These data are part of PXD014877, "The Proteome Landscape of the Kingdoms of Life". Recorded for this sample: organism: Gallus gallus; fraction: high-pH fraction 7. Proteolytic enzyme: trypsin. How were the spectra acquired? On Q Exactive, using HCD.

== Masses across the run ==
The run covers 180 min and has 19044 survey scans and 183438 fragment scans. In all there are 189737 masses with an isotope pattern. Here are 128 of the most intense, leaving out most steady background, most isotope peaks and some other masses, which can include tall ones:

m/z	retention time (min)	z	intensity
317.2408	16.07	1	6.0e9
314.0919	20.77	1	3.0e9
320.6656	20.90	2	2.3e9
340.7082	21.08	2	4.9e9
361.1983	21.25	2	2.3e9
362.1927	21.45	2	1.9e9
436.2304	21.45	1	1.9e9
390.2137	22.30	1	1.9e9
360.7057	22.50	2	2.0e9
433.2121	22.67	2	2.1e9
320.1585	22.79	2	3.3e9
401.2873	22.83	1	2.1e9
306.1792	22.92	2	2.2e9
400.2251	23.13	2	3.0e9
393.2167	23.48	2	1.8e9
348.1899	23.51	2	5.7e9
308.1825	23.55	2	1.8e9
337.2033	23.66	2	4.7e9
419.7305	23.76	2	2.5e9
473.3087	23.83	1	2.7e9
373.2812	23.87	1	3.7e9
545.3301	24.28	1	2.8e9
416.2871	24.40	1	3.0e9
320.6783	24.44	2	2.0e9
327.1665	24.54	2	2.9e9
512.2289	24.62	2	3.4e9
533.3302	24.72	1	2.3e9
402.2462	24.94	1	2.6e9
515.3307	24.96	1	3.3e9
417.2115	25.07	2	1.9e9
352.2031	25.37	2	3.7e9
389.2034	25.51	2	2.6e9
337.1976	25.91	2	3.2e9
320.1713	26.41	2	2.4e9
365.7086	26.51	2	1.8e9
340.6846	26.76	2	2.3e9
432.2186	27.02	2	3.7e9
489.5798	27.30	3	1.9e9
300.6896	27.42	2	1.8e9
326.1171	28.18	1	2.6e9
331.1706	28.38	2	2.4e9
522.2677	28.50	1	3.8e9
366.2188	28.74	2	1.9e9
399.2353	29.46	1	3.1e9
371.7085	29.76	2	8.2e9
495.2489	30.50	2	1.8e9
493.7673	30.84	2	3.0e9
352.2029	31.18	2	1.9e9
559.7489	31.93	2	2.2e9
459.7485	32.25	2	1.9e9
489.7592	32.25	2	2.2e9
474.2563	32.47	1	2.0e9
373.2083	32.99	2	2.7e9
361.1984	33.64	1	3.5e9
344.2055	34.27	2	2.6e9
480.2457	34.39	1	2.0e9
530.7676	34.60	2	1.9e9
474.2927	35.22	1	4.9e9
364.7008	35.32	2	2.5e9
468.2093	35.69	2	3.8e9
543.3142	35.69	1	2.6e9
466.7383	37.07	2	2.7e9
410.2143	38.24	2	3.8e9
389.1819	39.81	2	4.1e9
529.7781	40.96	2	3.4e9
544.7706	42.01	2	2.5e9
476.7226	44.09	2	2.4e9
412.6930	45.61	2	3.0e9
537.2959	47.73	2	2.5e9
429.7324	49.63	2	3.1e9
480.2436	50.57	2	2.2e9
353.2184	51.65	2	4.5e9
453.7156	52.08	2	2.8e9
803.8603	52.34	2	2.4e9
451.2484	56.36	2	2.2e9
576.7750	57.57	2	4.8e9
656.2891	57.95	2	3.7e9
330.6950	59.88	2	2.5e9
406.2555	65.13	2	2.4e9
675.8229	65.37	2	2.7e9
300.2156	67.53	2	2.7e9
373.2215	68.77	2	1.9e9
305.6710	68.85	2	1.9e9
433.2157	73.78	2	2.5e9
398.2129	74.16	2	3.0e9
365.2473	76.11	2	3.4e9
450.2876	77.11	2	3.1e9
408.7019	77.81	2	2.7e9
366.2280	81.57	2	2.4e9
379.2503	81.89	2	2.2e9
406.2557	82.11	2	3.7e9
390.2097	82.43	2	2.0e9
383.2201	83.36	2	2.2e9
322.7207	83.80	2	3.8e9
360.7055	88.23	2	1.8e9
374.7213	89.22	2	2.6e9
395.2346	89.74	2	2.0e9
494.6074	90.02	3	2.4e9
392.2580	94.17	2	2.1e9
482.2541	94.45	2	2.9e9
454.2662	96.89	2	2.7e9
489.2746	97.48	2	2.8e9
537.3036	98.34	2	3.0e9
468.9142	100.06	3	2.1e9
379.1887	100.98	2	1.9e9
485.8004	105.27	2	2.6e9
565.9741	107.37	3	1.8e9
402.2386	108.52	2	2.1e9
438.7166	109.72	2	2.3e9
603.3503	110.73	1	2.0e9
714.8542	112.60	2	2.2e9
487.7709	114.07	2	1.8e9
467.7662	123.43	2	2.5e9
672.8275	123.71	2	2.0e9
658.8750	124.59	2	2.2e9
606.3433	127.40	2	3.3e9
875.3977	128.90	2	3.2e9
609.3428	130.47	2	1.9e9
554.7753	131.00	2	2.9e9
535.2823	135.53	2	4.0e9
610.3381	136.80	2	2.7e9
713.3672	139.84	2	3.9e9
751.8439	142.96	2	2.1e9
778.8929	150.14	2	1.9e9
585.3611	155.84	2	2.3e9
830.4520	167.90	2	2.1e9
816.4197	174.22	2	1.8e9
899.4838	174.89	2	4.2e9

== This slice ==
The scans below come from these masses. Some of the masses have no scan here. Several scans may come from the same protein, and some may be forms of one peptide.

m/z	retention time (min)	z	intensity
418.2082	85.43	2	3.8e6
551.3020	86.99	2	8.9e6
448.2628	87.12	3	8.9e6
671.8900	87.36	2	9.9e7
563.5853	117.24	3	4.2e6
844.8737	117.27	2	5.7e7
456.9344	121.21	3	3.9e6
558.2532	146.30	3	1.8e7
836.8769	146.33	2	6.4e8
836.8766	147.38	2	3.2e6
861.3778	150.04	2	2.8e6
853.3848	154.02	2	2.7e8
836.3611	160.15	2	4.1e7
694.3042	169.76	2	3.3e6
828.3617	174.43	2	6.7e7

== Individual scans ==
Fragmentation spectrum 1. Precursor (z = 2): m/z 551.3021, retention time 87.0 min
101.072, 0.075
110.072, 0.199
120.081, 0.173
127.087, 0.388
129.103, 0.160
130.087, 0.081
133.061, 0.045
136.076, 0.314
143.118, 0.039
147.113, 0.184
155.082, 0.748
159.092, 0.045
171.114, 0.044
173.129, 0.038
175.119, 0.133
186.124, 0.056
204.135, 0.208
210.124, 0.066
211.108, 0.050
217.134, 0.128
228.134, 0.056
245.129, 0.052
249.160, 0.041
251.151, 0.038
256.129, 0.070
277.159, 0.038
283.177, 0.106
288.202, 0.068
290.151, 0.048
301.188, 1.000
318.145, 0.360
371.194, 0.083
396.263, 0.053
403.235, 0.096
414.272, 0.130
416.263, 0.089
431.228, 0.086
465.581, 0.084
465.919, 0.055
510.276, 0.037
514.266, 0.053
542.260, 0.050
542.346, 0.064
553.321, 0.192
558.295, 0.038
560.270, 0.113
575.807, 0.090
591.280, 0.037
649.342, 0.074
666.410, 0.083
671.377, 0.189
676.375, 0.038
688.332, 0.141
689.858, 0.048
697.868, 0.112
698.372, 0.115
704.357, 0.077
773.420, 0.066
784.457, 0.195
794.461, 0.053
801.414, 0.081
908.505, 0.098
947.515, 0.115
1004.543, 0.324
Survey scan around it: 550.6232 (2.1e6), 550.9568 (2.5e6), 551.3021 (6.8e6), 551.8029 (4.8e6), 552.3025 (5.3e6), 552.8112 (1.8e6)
First choice: PGYLEQLPGK
How sure: very strong
Assignments: 101.072 immonium Q | 127.087 a2 | 129.103 y1-H2O | 130.087 y1-NH3 | 136.076 immonium Y | 147.113 y1 | 155.082 b2 | 186.124 y2-H2O | 204.135 y2 | 283.177 y3-H2O | 290.151 a3 | 301.188 y3 | 318.145 b3 | 371.194 internal LEQ | 396.263 y4-H2O | 403.235 a4 | 414.272 y4 | 431.228 b4 | 542.260 b5-H2O | 560.270 b5 | 671.377 y6 | 688.332 b6 | 773.420 a7 | 784.457 y7 | 801.414 b7 | 947.515 y8 | 1004.543 y9

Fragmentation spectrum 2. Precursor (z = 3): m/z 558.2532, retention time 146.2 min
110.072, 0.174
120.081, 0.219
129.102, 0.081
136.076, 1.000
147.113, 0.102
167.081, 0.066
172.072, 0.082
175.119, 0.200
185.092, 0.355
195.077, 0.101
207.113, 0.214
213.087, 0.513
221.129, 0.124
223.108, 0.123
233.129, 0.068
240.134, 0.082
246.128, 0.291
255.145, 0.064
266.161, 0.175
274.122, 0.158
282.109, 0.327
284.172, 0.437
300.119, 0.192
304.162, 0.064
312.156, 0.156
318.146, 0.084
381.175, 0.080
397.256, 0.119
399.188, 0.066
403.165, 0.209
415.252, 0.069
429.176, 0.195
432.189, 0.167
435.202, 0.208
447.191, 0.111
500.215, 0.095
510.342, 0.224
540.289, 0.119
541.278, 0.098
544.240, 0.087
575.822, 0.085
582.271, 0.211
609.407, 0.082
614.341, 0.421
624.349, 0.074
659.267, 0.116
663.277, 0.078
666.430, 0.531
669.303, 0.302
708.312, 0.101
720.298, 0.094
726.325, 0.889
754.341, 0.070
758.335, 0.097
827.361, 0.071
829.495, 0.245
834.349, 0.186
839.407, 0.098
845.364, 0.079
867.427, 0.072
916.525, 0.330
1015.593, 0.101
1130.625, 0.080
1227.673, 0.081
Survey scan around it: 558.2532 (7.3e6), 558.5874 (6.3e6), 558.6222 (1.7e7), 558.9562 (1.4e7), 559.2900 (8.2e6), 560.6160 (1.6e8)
First choice: C[Carbamidomethyl]LEPYGNLGSFMER
How sure: very strong
Assignments: 120.081 immonium F | 136.076 immonium Y | 175.119 y1 | 246.128 a2 | 274.122 b2 | 304.162 y2 | 318.146 internal PYG | 403.165 b3 | 432.189 internal PYGN | 435.202 y3 | 500.215 b4 | 582.271 y4 | 663.277 b5 | 669.303 y5 | 708.312 y6-H2O | 720.298 b6 | 726.325 y6 | 834.349 b7 | 839.407 y7
Probable co-eluting peptide: DPSFPDVSYGVLIHK (3+), giving 147.113 y1 | 213.087 b2 | 284.172 y2 | 300.119 b3 | 397.256 y3 | 447.191 b4 | 510.342 y4 | 544.240 b5 | 609.407 y5 | 659.267 b6 | 666.430 y6 | 758.335 b7 | 829.495 y7 | 845.364 b8 | 916.525 y8 | 1015.593 y9 | 1130.625 y10 | 1227.673 y11

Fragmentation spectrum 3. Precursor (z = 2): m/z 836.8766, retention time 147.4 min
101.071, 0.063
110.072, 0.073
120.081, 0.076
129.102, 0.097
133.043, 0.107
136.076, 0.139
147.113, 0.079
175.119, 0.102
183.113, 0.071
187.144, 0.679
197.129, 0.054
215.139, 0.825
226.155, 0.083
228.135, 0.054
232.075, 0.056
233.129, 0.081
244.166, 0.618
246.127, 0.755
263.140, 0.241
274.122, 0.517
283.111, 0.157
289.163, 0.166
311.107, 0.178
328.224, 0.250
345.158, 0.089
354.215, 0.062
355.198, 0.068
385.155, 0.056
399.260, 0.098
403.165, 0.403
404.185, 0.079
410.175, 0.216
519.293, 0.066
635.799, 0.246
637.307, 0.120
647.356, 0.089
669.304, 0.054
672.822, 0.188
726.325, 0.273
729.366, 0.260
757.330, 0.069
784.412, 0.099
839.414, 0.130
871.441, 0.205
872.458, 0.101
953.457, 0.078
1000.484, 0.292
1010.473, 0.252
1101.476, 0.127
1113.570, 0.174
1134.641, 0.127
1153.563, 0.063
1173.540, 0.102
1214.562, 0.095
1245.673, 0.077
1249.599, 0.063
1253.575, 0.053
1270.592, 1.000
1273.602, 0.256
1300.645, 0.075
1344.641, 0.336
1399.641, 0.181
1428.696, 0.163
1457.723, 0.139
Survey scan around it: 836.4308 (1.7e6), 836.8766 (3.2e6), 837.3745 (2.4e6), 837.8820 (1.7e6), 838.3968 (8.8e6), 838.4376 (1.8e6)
Same neutral mass as scan 2, in a different charge state. Recurring here: scan 2's b2, b3, y1, y5, y6 and y7.
First choice: C[Carbamidomethyl]LEPYGNLGSFMER
How sure: very strong
Assignments: 120.081 immonium F | 133.043 a1 | 136.076 immonium Y | 175.119 y1 | 246.127 a2 | 274.122 b2 | 385.155 b3-H2O | 403.165 b3 | 635.799 y11++ | 669.304 y5 | 726.325 y6 | 839.414 y7 | 953.457 y8 | 1010.473 y9 | 1173.540 y10 | 1253.575 y11-NH3 | 1270.592 y11 | 1399.641 y12

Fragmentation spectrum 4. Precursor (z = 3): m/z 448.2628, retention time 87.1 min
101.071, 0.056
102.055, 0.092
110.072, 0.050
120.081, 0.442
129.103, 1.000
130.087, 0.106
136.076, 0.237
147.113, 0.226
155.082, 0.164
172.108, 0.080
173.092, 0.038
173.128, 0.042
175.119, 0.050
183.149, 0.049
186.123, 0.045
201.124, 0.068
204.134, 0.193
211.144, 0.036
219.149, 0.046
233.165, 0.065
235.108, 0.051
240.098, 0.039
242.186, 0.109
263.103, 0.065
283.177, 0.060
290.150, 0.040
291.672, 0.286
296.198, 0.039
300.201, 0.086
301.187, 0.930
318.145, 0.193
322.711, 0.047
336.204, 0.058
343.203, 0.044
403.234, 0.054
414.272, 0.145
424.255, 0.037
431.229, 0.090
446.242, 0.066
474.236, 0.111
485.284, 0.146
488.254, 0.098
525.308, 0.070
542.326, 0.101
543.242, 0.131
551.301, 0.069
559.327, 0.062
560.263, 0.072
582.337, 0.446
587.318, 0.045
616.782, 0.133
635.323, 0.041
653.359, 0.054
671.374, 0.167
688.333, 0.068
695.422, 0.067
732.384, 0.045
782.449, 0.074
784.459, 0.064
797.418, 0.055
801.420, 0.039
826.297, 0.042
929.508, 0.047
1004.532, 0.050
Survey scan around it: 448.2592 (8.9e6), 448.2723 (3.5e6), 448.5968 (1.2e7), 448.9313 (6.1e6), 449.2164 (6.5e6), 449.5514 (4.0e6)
Compared with scan 1, the neutral mass is about 241.18 Da heavier. Shared peaks include that scan's y1, y2, y3, y4, y6, y7 and y9. Moved by the same mass: scan 1's b3 to 559.327 (b5 here), b6 to 929.508 (b8 here).
First choice: LKPGYLEQLPGK
How sure: very strong
Assignments: 101.071 immonium Q | 102.055 immonium E | 129.103 y1-H2O | 130.087 y1-NH3 | 136.076 immonium Y | 147.113 y1 | 186.123 y2-H2O | 204.134 y2 | 242.186 b2 | 283.177 y3-H2O | 301.187 y3 | 318.145 internal PGY | 414.272 y4 | 431.229 internal PGYL | 446.242 internal KPGY | 525.308 y5-NH3 | 542.326 y5 | 551.301 y10++ | 559.327 b5 | 653.359 y6-H2O | 671.374 y6 | 688.333 internal PGYLEQ | 784.459 y7 | 929.508 b8 | 1004.532 y9

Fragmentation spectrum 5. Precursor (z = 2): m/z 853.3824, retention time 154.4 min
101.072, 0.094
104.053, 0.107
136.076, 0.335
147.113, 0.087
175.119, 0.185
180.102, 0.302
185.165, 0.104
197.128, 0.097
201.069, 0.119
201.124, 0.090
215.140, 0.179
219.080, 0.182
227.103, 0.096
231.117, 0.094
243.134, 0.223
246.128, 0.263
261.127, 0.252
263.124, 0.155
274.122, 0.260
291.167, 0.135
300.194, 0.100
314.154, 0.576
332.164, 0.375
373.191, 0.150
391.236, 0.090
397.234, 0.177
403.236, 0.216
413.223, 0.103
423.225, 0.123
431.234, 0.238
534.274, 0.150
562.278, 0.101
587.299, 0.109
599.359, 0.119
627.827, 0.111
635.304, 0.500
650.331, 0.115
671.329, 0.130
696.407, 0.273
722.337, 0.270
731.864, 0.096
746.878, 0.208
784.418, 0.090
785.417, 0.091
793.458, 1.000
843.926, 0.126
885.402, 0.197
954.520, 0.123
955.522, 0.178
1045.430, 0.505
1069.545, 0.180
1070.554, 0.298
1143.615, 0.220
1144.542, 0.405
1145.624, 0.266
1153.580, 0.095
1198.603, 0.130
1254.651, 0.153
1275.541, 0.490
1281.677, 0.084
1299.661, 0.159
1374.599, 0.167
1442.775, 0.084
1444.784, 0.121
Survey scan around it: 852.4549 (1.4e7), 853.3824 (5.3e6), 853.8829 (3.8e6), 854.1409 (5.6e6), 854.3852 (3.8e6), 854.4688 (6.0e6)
First choice: MSLVMVC[Carbamidomethyl]YSPDFEK
How sure: very strong
Assignments: 104.053 immonium M | 136.076 immonium Y | 147.113 y1 | 201.069 b2-H2O | 219.080 b2 | 300.194 internal SLV | 314.154 b3-H2O | 332.164 b3 | 403.236 a4 | 413.223 b4-H2O | 423.225 y3 | 431.234 b4 | 562.278 b5 | 635.304 y5 | 722.337 y6 | 885.402 y7 | 1045.430 y8 | 1275.541 y10 | 1374.599 y11
Probable co-eluting peptide: C[Carbamidomethyl]LVTVERPALDISAQLPPPVQQK (3+), giving 274.122 b2 | 373.191 b3 | 696.407 y6 | 793.458 y7 | 1254.651 b11

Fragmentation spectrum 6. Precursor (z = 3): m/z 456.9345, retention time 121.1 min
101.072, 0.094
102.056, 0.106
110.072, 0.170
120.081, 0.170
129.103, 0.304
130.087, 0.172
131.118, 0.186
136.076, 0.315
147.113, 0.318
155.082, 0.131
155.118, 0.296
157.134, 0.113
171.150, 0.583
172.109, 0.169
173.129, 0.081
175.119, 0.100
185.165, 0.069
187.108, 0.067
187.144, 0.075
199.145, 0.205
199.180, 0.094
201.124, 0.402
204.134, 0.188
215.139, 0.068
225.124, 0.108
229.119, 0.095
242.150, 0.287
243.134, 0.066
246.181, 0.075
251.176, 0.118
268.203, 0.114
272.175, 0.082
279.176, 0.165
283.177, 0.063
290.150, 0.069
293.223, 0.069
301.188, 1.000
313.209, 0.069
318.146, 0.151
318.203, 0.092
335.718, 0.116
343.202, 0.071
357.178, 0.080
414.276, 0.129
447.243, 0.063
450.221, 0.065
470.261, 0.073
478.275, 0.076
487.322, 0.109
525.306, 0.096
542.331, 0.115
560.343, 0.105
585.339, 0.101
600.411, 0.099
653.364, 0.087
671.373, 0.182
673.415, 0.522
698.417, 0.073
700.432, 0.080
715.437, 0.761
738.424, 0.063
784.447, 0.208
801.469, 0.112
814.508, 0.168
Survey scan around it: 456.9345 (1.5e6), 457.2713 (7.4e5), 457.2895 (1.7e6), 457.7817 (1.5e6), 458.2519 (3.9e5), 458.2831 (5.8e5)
Compared with scan 4, the neutral mass is about 26.02 Da heavier. The peaks in common include that scan's y1, y2, y3, y4, y5 and y6. Shifted by that mass: scan 4's b2 to 268.203, b5 to 585.339.
First choice: [Delta:H(2)C(2)]-LKPGYLEQLPGK
How sure: moderate
Assignments: 101.072 immonium Q | 102.056 immonium E | 129.103 y1-H2O | 130.087 y1-NH3 | 136.076 immonium Y | 147.113 y1 | 187.108 y2-NH3 | 204.134 y2 | 251.176 b2-NH3 | 268.203 b2 | 283.177 y3-H2O | 301.188 y3 | 318.146 internal PGY | 414.276 y4 | 525.306 y5-NH3 | 542.331 y5 | 585.339 b5 | 653.364 y6-H2O | 671.373 y6 | 698.417 b6

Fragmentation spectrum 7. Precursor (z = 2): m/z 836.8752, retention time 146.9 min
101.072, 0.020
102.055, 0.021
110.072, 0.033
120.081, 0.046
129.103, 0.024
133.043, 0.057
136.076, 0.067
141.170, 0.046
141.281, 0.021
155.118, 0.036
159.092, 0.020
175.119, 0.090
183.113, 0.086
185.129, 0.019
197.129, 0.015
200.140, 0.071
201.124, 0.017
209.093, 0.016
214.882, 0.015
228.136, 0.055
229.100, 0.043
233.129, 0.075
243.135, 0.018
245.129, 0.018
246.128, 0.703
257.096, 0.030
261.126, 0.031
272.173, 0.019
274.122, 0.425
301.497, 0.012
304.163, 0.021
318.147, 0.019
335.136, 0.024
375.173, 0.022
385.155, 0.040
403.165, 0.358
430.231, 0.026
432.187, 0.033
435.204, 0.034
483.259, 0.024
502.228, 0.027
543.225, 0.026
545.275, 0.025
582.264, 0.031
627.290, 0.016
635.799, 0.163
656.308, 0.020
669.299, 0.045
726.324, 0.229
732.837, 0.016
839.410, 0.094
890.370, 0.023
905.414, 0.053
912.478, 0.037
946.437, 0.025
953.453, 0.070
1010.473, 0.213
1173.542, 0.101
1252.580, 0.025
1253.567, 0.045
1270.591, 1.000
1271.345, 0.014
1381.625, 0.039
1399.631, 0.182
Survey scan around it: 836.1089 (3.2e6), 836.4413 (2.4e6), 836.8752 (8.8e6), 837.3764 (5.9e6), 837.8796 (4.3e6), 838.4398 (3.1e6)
Same neutral mass as scan 2, in a different charge state. The peaks in common include that scan's b2, b3, y1, y2, y3, y5, y6 and y7.
First choice: C[Carbamidomethyl]LEPYGNLGSFMER
How sure: very strong
Assignments: 102.055 immonium E | 120.081 immonium F | 133.043 a1 | 136.076 immonium Y | 175.119 y1 | 200.140 internal NL-CO | 228.136 internal NL | 233.129 internal PY-CO | 243.135 internal LE | 246.128 a2 | 261.126 internal PY | 274.122 b2 | 304.163 y2 | 318.147 internal PYG | 335.136 internal YGN | 375.173 a3 | 385.155 b3-H2O | 403.165 b3 | 432.187 internal PYGN | 435.204 y3 | 545.275 internal PYGNL | 627.290 y11-NH3++ | 635.799 y11++ | 669.299 y5 | 726.324 y6 | 839.410 y7 | 953.453 y8 | 1010.473 y9 | 1173.542 y10 | 1252.580 y11-H2O | 1253.567 y11-NH3 | 1270.591 y11 | 1381.625 y12-H2O | 1399.631 y12

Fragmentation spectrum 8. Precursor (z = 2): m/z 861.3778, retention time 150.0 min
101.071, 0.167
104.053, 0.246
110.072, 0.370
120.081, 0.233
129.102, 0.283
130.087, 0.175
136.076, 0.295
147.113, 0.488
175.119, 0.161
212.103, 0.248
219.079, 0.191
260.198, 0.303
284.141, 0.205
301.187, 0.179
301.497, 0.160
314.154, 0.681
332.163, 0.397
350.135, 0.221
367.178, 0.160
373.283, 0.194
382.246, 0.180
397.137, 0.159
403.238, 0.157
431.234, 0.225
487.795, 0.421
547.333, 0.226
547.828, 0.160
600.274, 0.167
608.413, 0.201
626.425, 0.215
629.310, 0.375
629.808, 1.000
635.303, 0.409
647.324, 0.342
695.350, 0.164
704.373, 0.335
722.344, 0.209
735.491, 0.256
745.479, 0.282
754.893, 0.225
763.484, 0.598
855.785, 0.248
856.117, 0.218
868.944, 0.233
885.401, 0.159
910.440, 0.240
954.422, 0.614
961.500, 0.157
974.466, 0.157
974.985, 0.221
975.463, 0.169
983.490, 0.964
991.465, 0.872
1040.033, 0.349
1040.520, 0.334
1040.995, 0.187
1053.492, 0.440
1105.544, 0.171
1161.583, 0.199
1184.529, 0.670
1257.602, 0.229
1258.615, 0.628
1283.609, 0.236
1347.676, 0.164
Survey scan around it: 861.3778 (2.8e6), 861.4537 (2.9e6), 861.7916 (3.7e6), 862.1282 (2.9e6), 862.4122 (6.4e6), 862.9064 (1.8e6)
Compared with scan 5, this peptide measures about 15.99 Da heavier. Shared peaks include that scan's b2, b3, b4, y1, y5, y6 and y7.
First choice: MSLVM[Oxidation]VC[Carbamidomethyl]YSPDFEK
How sure: strong
Assignments: 104.053 immonium M | 120.081 immonium F | 129.102 y1-H2O | 130.087 y1-NH3 | 136.076 immonium Y | 147.113 y1 | 219.079 b2 | 314.154 b3-H2O | 332.163 b3 | 403.238 a4 | 431.234 b4 | 635.303 y5 | 722.344 y6 | 885.401 y7 | 1184.529 b10

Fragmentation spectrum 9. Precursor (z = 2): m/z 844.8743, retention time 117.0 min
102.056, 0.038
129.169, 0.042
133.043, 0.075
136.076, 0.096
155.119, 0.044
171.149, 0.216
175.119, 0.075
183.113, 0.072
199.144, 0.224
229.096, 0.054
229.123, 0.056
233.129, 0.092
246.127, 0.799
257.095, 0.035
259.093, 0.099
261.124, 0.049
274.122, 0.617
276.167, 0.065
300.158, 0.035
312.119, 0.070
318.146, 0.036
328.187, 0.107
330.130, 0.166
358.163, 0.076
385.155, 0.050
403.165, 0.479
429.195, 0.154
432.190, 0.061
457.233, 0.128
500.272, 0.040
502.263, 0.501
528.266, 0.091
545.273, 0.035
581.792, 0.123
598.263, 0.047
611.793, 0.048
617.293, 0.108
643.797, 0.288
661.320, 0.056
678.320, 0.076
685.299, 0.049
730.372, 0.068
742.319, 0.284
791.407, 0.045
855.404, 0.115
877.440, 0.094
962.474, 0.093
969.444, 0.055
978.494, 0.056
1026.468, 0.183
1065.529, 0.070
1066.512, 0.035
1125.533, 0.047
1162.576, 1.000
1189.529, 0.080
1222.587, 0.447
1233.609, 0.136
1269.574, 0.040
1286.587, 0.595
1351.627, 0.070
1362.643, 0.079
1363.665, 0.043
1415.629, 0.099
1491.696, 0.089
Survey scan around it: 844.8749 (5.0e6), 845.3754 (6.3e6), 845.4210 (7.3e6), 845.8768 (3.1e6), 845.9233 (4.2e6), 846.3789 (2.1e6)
Relative to scan 3, this peptide measures about 16.00 Da heavier. Recurring here: that scan's b2, b3 and y1. Moved by the same mass: scan 3's y5 to 685.299, y6 to 742.319, y7 to 855.404, y8 to 969.444, y9 to 1026.468.
First choice: C[Carbamidomethyl]LEPYGNLGSFM[Oxidation]ER
How sure: very strong
Assignments: 102.056 immonium E | 133.043 a1 | 136.076 immonium Y | 175.119 y1 | 233.129 internal PY-CO | 246.127 a2 | 261.124 internal PY | 274.122 b2 | 318.146 internal PYG | 385.155 b3-H2O | 403.165 b3 | 432.190 internal PYGN | 545.273 internal PYGNL | 598.263 y4 | 611.793 y11-CH4SO++ | 643.797 y11++ | 678.320 y6-CH4SO | 685.299 y5 | 742.319 y6 | 791.407 y7-CH4SO | 855.404 y7 | 962.474 y9-CH4SO | 969.444 y8 | 1026.468 y9 | 1125.533 y10-CH4SO | 1189.529 y10 | 1222.587 y11-CH4SO | 1286.587 y11 | 1351.627 y12-CH4SO | 1415.629 y12
Probable co-eluting peptide: VVEEAPSTFLDPETR (2+), giving 199.144 b2 | 276.167 y2 | 328.187 b3 | 457.233 b4 | 502.263 y4 | 528.266 b5 | 617.293 y5 | 730.372 y6 | 877.440 y7 | 978.494 y8 | 1065.529 y9 | 1162.576 y10 | 1233.609 y11 | 1491.696 y13

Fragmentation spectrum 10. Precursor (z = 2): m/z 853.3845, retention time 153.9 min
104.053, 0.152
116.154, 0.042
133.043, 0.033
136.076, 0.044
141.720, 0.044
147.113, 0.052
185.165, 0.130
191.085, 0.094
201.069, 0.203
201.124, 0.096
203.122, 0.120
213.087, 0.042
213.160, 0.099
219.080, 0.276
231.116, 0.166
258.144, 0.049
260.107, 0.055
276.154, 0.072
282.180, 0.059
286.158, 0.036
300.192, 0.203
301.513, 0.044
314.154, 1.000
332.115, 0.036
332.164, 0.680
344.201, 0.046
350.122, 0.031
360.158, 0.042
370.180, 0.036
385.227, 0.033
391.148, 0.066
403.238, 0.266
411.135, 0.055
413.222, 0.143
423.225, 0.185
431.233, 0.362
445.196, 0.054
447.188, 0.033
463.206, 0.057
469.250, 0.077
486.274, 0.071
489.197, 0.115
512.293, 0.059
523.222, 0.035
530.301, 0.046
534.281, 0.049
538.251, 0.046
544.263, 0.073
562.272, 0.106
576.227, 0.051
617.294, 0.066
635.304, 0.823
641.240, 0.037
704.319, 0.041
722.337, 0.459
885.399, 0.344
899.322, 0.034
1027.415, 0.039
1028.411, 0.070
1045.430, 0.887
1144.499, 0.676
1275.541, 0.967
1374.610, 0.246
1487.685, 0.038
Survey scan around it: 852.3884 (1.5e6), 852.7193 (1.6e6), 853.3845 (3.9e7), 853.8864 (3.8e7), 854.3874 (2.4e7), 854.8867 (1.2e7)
Same precursor as scan 5. The peaks in common include that scan's y1, y3, y5, y6, y7, y8, y10 and y11.
First choice: MSLVMVC[Carbamidomethyl]YSPDFEK
How sure: very strong
Assignments: 104.053 immonium M | 133.043 immonium C(cam) | 136.076 immonium Y | 147.113 y1 | 185.165 internal LV-CO | 191.085 a2 | 201.069 b2-H2O | 201.124 internal SL | 203.122 internal VM-CO | 213.087 internal PD | 213.160 internal LV | 219.080 b2 | 231.116 internal VM | 258.144 y2-H2O | 260.107 internal VC[Carbamidomethyl] | 276.154 y2 | 282.180 internal SLV-H2O | 300.192 internal SLV | 314.154 b3-H2O | 332.164 b3 | 344.201 internal LVM | 360.158 internal PDF | 391.148 internal MVC[Carbamidomethyl] | 403.238 a4 | 411.135 internal C[Carbamidomethyl]YS | 413.222 b4-H2O | 423.225 y3 | 431.233 b4 | 447.188 internal SPDF | 489.197 internal PDFE | 523.222 y8++ | 534.281 a5 | 538.251 y4 | 544.263 b5-H2O | 562.272 b5 | 617.294 y5-H2O | 635.304 y5 | 704.319 y6-H2O | 722.337 y6 | 885.399 y7 | 1027.415 y8-H2O | 1028.411 y8-NH3 | 1045.430 y8 | 1144.499 y9 | 1275.541 y10 | 1374.610 y11 | 1487.685 y12

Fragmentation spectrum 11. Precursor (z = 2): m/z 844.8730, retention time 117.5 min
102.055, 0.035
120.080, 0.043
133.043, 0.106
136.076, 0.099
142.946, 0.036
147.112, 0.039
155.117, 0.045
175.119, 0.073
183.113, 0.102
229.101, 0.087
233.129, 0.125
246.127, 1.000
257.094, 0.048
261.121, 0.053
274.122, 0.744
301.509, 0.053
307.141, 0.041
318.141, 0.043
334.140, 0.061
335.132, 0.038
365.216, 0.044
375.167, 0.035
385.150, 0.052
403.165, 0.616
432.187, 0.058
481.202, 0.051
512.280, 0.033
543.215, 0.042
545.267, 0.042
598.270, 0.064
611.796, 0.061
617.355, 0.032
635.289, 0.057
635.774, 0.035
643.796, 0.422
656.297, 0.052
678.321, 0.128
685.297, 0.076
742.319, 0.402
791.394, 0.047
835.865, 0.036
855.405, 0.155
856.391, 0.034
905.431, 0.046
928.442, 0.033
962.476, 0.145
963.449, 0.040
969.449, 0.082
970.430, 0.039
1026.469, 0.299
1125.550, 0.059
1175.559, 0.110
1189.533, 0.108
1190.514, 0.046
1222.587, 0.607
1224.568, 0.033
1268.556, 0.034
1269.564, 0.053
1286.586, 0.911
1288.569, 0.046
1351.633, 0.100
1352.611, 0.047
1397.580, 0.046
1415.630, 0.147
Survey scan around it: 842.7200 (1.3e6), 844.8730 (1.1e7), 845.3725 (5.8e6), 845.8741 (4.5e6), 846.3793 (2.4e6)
The same precursor as scan 9. The peaks in common include scan 9's y6, y7, y8, y9, y10, y11, y11++ and y12.
First choice: C[Carbamidomethyl]LEPYGNLGSFM[Oxidation]ER
How sure: very strong
Assignments: 102.055 immonium E | 120.080 immonium F | 133.043 a1 | 136.076 immonium Y | 175.119 y1 | 233.129 internal PY-CO | 246.127 a2 | 261.121 internal PY | 274.122 b2 | 375.167 a3 | 385.150 b3-H2O | 403.165 b3 | 432.187 internal PYGN | 598.270 y4 | 611.796 y11-CH4SO++ | 635.289 y11-NH3++ | 643.796 y11++ | 678.321 y6-CH4SO | 685.297 y5 | 742.319 y6 | 835.865 prec-H2O++ | 855.405 y7 | 962.476 y9-CH4SO | 969.449 y8 | 1026.469 y9 | 1189.533 y10 | 1222.587 y11-CH4SO | 1269.564 y11-NH3 | 1286.586 y11 | 1351.633 y12-CH4SO | 1415.630 y12

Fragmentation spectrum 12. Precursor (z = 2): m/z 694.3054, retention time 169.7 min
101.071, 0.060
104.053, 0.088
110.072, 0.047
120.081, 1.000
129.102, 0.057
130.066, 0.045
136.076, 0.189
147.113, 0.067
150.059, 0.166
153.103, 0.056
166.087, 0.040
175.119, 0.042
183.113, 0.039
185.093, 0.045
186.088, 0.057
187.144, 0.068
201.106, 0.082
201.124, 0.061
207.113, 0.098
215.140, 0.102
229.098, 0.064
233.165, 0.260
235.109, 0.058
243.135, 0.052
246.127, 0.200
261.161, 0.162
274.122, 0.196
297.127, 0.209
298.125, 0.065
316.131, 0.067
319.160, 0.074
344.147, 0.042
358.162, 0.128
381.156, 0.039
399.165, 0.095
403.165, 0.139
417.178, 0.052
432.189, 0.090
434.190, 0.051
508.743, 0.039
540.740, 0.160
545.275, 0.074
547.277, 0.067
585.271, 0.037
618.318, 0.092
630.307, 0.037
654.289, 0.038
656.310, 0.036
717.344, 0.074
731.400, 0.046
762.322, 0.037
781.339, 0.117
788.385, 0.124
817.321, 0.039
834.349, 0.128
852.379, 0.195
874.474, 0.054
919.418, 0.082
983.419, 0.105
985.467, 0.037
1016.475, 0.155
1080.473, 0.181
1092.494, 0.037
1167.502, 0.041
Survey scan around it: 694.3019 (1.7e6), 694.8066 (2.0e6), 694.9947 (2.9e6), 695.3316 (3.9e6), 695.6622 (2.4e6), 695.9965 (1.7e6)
Compared with scan 7, the neutral mass is about 285.14 Da lighter. The peaks in common include scan 7's b2 and b3. Moved by the same mass: that scan's y3 to 150.059 (y1 here).
First choice: C[Carbamidomethyl]LEPYGNLGSFM
How sure: moderate
Assignments: 104.053 immonium M | 120.081 immonium F | 136.076 immonium Y | 150.059 y1 | 246.127 a2 | 274.122 b2 | 297.127 y2 | 403.165 b3 | 432.189 internal PYGN | 545.275 internal PYGNL | 817.321 b7-NH3 | 834.349 b7

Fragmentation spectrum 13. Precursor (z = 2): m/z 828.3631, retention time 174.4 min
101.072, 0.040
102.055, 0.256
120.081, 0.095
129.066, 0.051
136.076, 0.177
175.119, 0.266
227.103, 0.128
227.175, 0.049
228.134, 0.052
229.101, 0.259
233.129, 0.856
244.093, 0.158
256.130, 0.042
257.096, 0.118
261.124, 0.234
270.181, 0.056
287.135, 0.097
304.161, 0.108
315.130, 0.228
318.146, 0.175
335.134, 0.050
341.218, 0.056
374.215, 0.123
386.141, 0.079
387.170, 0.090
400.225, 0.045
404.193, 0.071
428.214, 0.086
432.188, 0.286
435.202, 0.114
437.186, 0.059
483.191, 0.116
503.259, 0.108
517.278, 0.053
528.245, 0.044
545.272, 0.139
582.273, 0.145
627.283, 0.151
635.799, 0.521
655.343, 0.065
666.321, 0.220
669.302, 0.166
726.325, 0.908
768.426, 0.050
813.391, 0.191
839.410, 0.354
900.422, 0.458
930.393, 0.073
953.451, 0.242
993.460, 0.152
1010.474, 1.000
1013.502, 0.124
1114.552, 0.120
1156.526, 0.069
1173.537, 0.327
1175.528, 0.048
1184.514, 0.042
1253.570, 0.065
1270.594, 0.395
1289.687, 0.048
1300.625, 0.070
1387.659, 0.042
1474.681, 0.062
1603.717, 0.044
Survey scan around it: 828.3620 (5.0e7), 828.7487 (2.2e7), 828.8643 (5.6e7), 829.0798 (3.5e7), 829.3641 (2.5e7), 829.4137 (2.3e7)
Relative to scan 7, this peptide measures about 17.02 Da lighter. The peaks in common include that scan's y5, y6, y7, y8, y9, y10, y11 and y11++. Shifted by that mass: scan 7's b2 to 257.096, b3 to 386.141.
First choice: C[Pyro-carbamidomethyl]LEPYGNLGSFMER
How sure: moderate
Assignments: 102.055 immonium E | 120.081 immonium F | 136.076 immonium Y | 175.119 y1 | 227.103 internal EP | 228.134 internal NL | 229.101 a2 | 233.129 internal PY-CO | 257.096 b2 | 261.124 internal PY | 287.135 y2-NH3 | 304.161 y2 | 318.146 internal PYG | 335.134 internal YGN | 386.141 b3 | 432.188 internal PYGN | 435.202 y3 | 483.191 b4 | 545.272 internal PYGNL | 582.273 y4 | 627.283 y11-NH3++ | 635.799 y11++ | 669.302 y5 | 726.325 y6 | 839.410 y7 | 953.451 y8 | 1010.474 y9 | 1173.537 y10 | 1253.570 y11-NH3 | 1270.594 y11

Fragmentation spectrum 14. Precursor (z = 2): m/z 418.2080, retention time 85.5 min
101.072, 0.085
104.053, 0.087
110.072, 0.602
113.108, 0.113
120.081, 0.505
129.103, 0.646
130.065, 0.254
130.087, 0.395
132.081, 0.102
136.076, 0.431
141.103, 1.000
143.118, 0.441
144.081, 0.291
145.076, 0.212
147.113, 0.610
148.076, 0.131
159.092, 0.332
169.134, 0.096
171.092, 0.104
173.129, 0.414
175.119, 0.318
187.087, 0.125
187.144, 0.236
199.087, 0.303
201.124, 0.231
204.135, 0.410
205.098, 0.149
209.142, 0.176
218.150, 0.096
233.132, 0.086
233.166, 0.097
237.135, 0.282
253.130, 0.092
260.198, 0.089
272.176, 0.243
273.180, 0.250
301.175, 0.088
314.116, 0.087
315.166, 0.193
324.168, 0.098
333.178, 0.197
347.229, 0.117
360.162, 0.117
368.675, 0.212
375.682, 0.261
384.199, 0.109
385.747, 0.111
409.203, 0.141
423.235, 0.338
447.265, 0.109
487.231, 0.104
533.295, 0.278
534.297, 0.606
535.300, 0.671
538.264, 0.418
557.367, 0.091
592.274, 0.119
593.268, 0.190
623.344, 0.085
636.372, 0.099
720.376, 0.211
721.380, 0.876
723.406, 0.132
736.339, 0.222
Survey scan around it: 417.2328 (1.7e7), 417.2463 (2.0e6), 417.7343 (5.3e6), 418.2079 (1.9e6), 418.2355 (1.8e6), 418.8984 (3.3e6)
First choice: unassigned

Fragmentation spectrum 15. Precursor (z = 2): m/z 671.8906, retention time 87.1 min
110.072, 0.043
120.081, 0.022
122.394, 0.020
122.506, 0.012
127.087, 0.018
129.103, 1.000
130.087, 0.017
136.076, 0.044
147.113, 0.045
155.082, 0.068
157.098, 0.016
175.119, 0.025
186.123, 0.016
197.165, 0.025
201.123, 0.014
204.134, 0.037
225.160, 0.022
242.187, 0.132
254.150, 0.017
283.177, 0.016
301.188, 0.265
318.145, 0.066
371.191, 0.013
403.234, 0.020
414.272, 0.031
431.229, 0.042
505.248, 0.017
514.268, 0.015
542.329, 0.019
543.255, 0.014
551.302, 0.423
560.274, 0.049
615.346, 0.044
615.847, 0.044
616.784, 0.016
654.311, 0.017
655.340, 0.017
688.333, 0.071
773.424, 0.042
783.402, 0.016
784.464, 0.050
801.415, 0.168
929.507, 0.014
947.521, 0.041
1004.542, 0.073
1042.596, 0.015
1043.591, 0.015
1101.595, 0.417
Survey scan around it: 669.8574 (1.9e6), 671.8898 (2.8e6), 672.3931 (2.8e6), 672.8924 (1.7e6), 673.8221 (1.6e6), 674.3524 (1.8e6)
Same neutral mass as scan 4, in a different charge state and at about the same time. Recurring here: that scan's y1, y2, y3, y4, y5, y7, y9 and y10++.
First choice: LKPGYLEQLPGK
How sure: very strong
Assignments: 127.087 internal PG-CO | 129.103 y1-H2O | 130.087 y1-NH3 | 136.076 immonium Y | 147.113 y1 | 155.082 internal PG | 186.123 y2-H2O | 204.134 y2 | 225.160 b2-NH3 | 242.187 b2 | 283.177 y3-H2O | 301.188 y3 | 318.145 internal PGY | 371.191 internal LEQ | 414.272 y4 | 431.229 internal PGYL | 542.329 y5 | 551.302 y10++ | 560.274 internal PGYLE | 615.346 y11++ | 615.847 y11++ isotope | 688.333 internal PGYLEQ | 784.464 y7 | 929.507 b8 | 947.521 y8 | 1004.542 y9 | 1042.596 b9 | 1043.591 b9 isotope | 1101.595 y10

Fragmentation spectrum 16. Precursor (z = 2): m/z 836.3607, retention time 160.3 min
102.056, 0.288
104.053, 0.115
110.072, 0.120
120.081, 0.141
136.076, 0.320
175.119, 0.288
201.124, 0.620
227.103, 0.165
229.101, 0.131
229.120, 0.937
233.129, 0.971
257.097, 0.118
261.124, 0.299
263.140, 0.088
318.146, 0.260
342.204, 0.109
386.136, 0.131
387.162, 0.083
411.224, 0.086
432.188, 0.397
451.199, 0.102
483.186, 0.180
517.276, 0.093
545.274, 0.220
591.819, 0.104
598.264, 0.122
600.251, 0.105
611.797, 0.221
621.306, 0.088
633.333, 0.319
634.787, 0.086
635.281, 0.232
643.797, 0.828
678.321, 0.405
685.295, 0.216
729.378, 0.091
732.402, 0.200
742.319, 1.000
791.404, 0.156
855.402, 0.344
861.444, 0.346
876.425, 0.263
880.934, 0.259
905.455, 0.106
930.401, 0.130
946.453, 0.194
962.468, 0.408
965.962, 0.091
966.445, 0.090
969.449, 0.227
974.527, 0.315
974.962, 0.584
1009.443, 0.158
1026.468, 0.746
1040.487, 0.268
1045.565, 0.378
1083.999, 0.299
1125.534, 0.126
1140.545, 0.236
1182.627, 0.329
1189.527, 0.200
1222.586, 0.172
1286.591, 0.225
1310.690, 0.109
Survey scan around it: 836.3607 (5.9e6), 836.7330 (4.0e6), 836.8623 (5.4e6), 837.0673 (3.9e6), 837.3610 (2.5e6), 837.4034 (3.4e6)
Compared with scan 11, this peptide measures about 17.02 Da lighter. Shared peaks include scan 11's y5, y6, y7, y8, y9, y10, y11 and y11++. Moved by the same mass: that scan's b2 to 257.097, b3 to 386.136.
First choice: C[Pyro-carbamidomethyl]LEPYGNLGSFM[Oxidation]ER
How sure: moderate
Assignments: 102.056 immonium E | 104.053 immonium M | 120.081 immonium F | 136.076 immonium Y | 175.119 y1 | 229.101 a2 | 257.097 b2 | 318.146 internal PYG | 386.136 b3 | 432.188 internal PYGN | 451.199 y3 | 483.186 b4 | 545.274 internal PYGNL | 598.264 y4 | 611.797 y11-CH4SO++ | 634.787 y11-H2O++ | 635.281 y11-NH3++ | 643.797 y11++ | 678.321 y6-CH4SO | 685.295 y5 | 742.319 y6 | 791.404 y7-CH4SO | 855.402 y7 | 930.401 b8 | 962.468 y9-CH4SO | 969.449 y8 | 1009.443 y9-NH3 | 1026.468 y9 | 1125.534 y10-CH4SO | 1189.527 y10 | 1222.586 y11-CH4SO | 1286.591 y11

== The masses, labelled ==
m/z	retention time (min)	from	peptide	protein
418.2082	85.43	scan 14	not assigned	-
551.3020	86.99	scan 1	PGYLEQLPGK	glutathione transferase (A0A8V1AI83)
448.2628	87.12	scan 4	LKPGYLEQLPGK	glutathione transferase (A0A8V1AI83)
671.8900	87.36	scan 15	LKPGYLEQLPGK	glutathione transferase (A0A8V1AI83)
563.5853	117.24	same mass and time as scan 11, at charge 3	C[Carbamidomethyl]LEPYGNLGSFM[Oxidation]ER	glutathione transferase (A0A8V1AI83)
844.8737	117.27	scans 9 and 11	C[Carbamidomethyl]LEPYGNLGSFM[Oxidation]ER	glutathione transferase (A0A8V1AI83)
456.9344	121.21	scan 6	[Delta:H(2)C(2)]-LKPGYLEQLPGK (uncertain)	glutathione transferase (A0A8V1AI83), if the peptide is right
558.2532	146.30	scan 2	C[Carbamidomethyl]LEPYGNLGSFMER	glutathione transferase (A0A8V1AI83)
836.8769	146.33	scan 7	C[Carbamidomethyl]LEPYGNLGSFMER	glutathione transferase (A0A8V1AI83)
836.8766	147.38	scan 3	C[Carbamidomethyl]LEPYGNLGSFMER	glutathione transferase (A0A8V1AI83)
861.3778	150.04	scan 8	MSLVM[Oxidation]VC[Carbamidomethyl]YSPDFEK	glutathione transferase (A0A8V1AI83)
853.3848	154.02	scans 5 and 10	MSLVMVC[Carbamidomethyl]YSPDFEK	glutathione transferase (A0A8V1AI83)
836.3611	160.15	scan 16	C[Pyro-carbamidomethyl]LEPYGNLGSFM[Oxidation]ER (uncertain)	glutathione transferase (A0A8V1AI83), if the peptide is right
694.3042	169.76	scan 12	C[Carbamidomethyl]LEPYGNLGSFM (uncertain)	glutathione transferase (A0A8V1AI83), if the peptide is right
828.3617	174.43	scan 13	C[Pyro-carbamidomethyl]LEPYGNLGSFMER (uncertain)	glutathione transferase (A0A8V1AI83), if the peptide is right

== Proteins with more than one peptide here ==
- Scans 1, 2, 3, 4, 5, 7, 8, 9, 10, 11 and 15: 4 peptides of glutathione transferase (LOC107050492, A0A8V1AI83). These scans cover residues 166-191 and 231-244 of its 277 residues. Scans 6, 12, 13 and 16 may belong here too.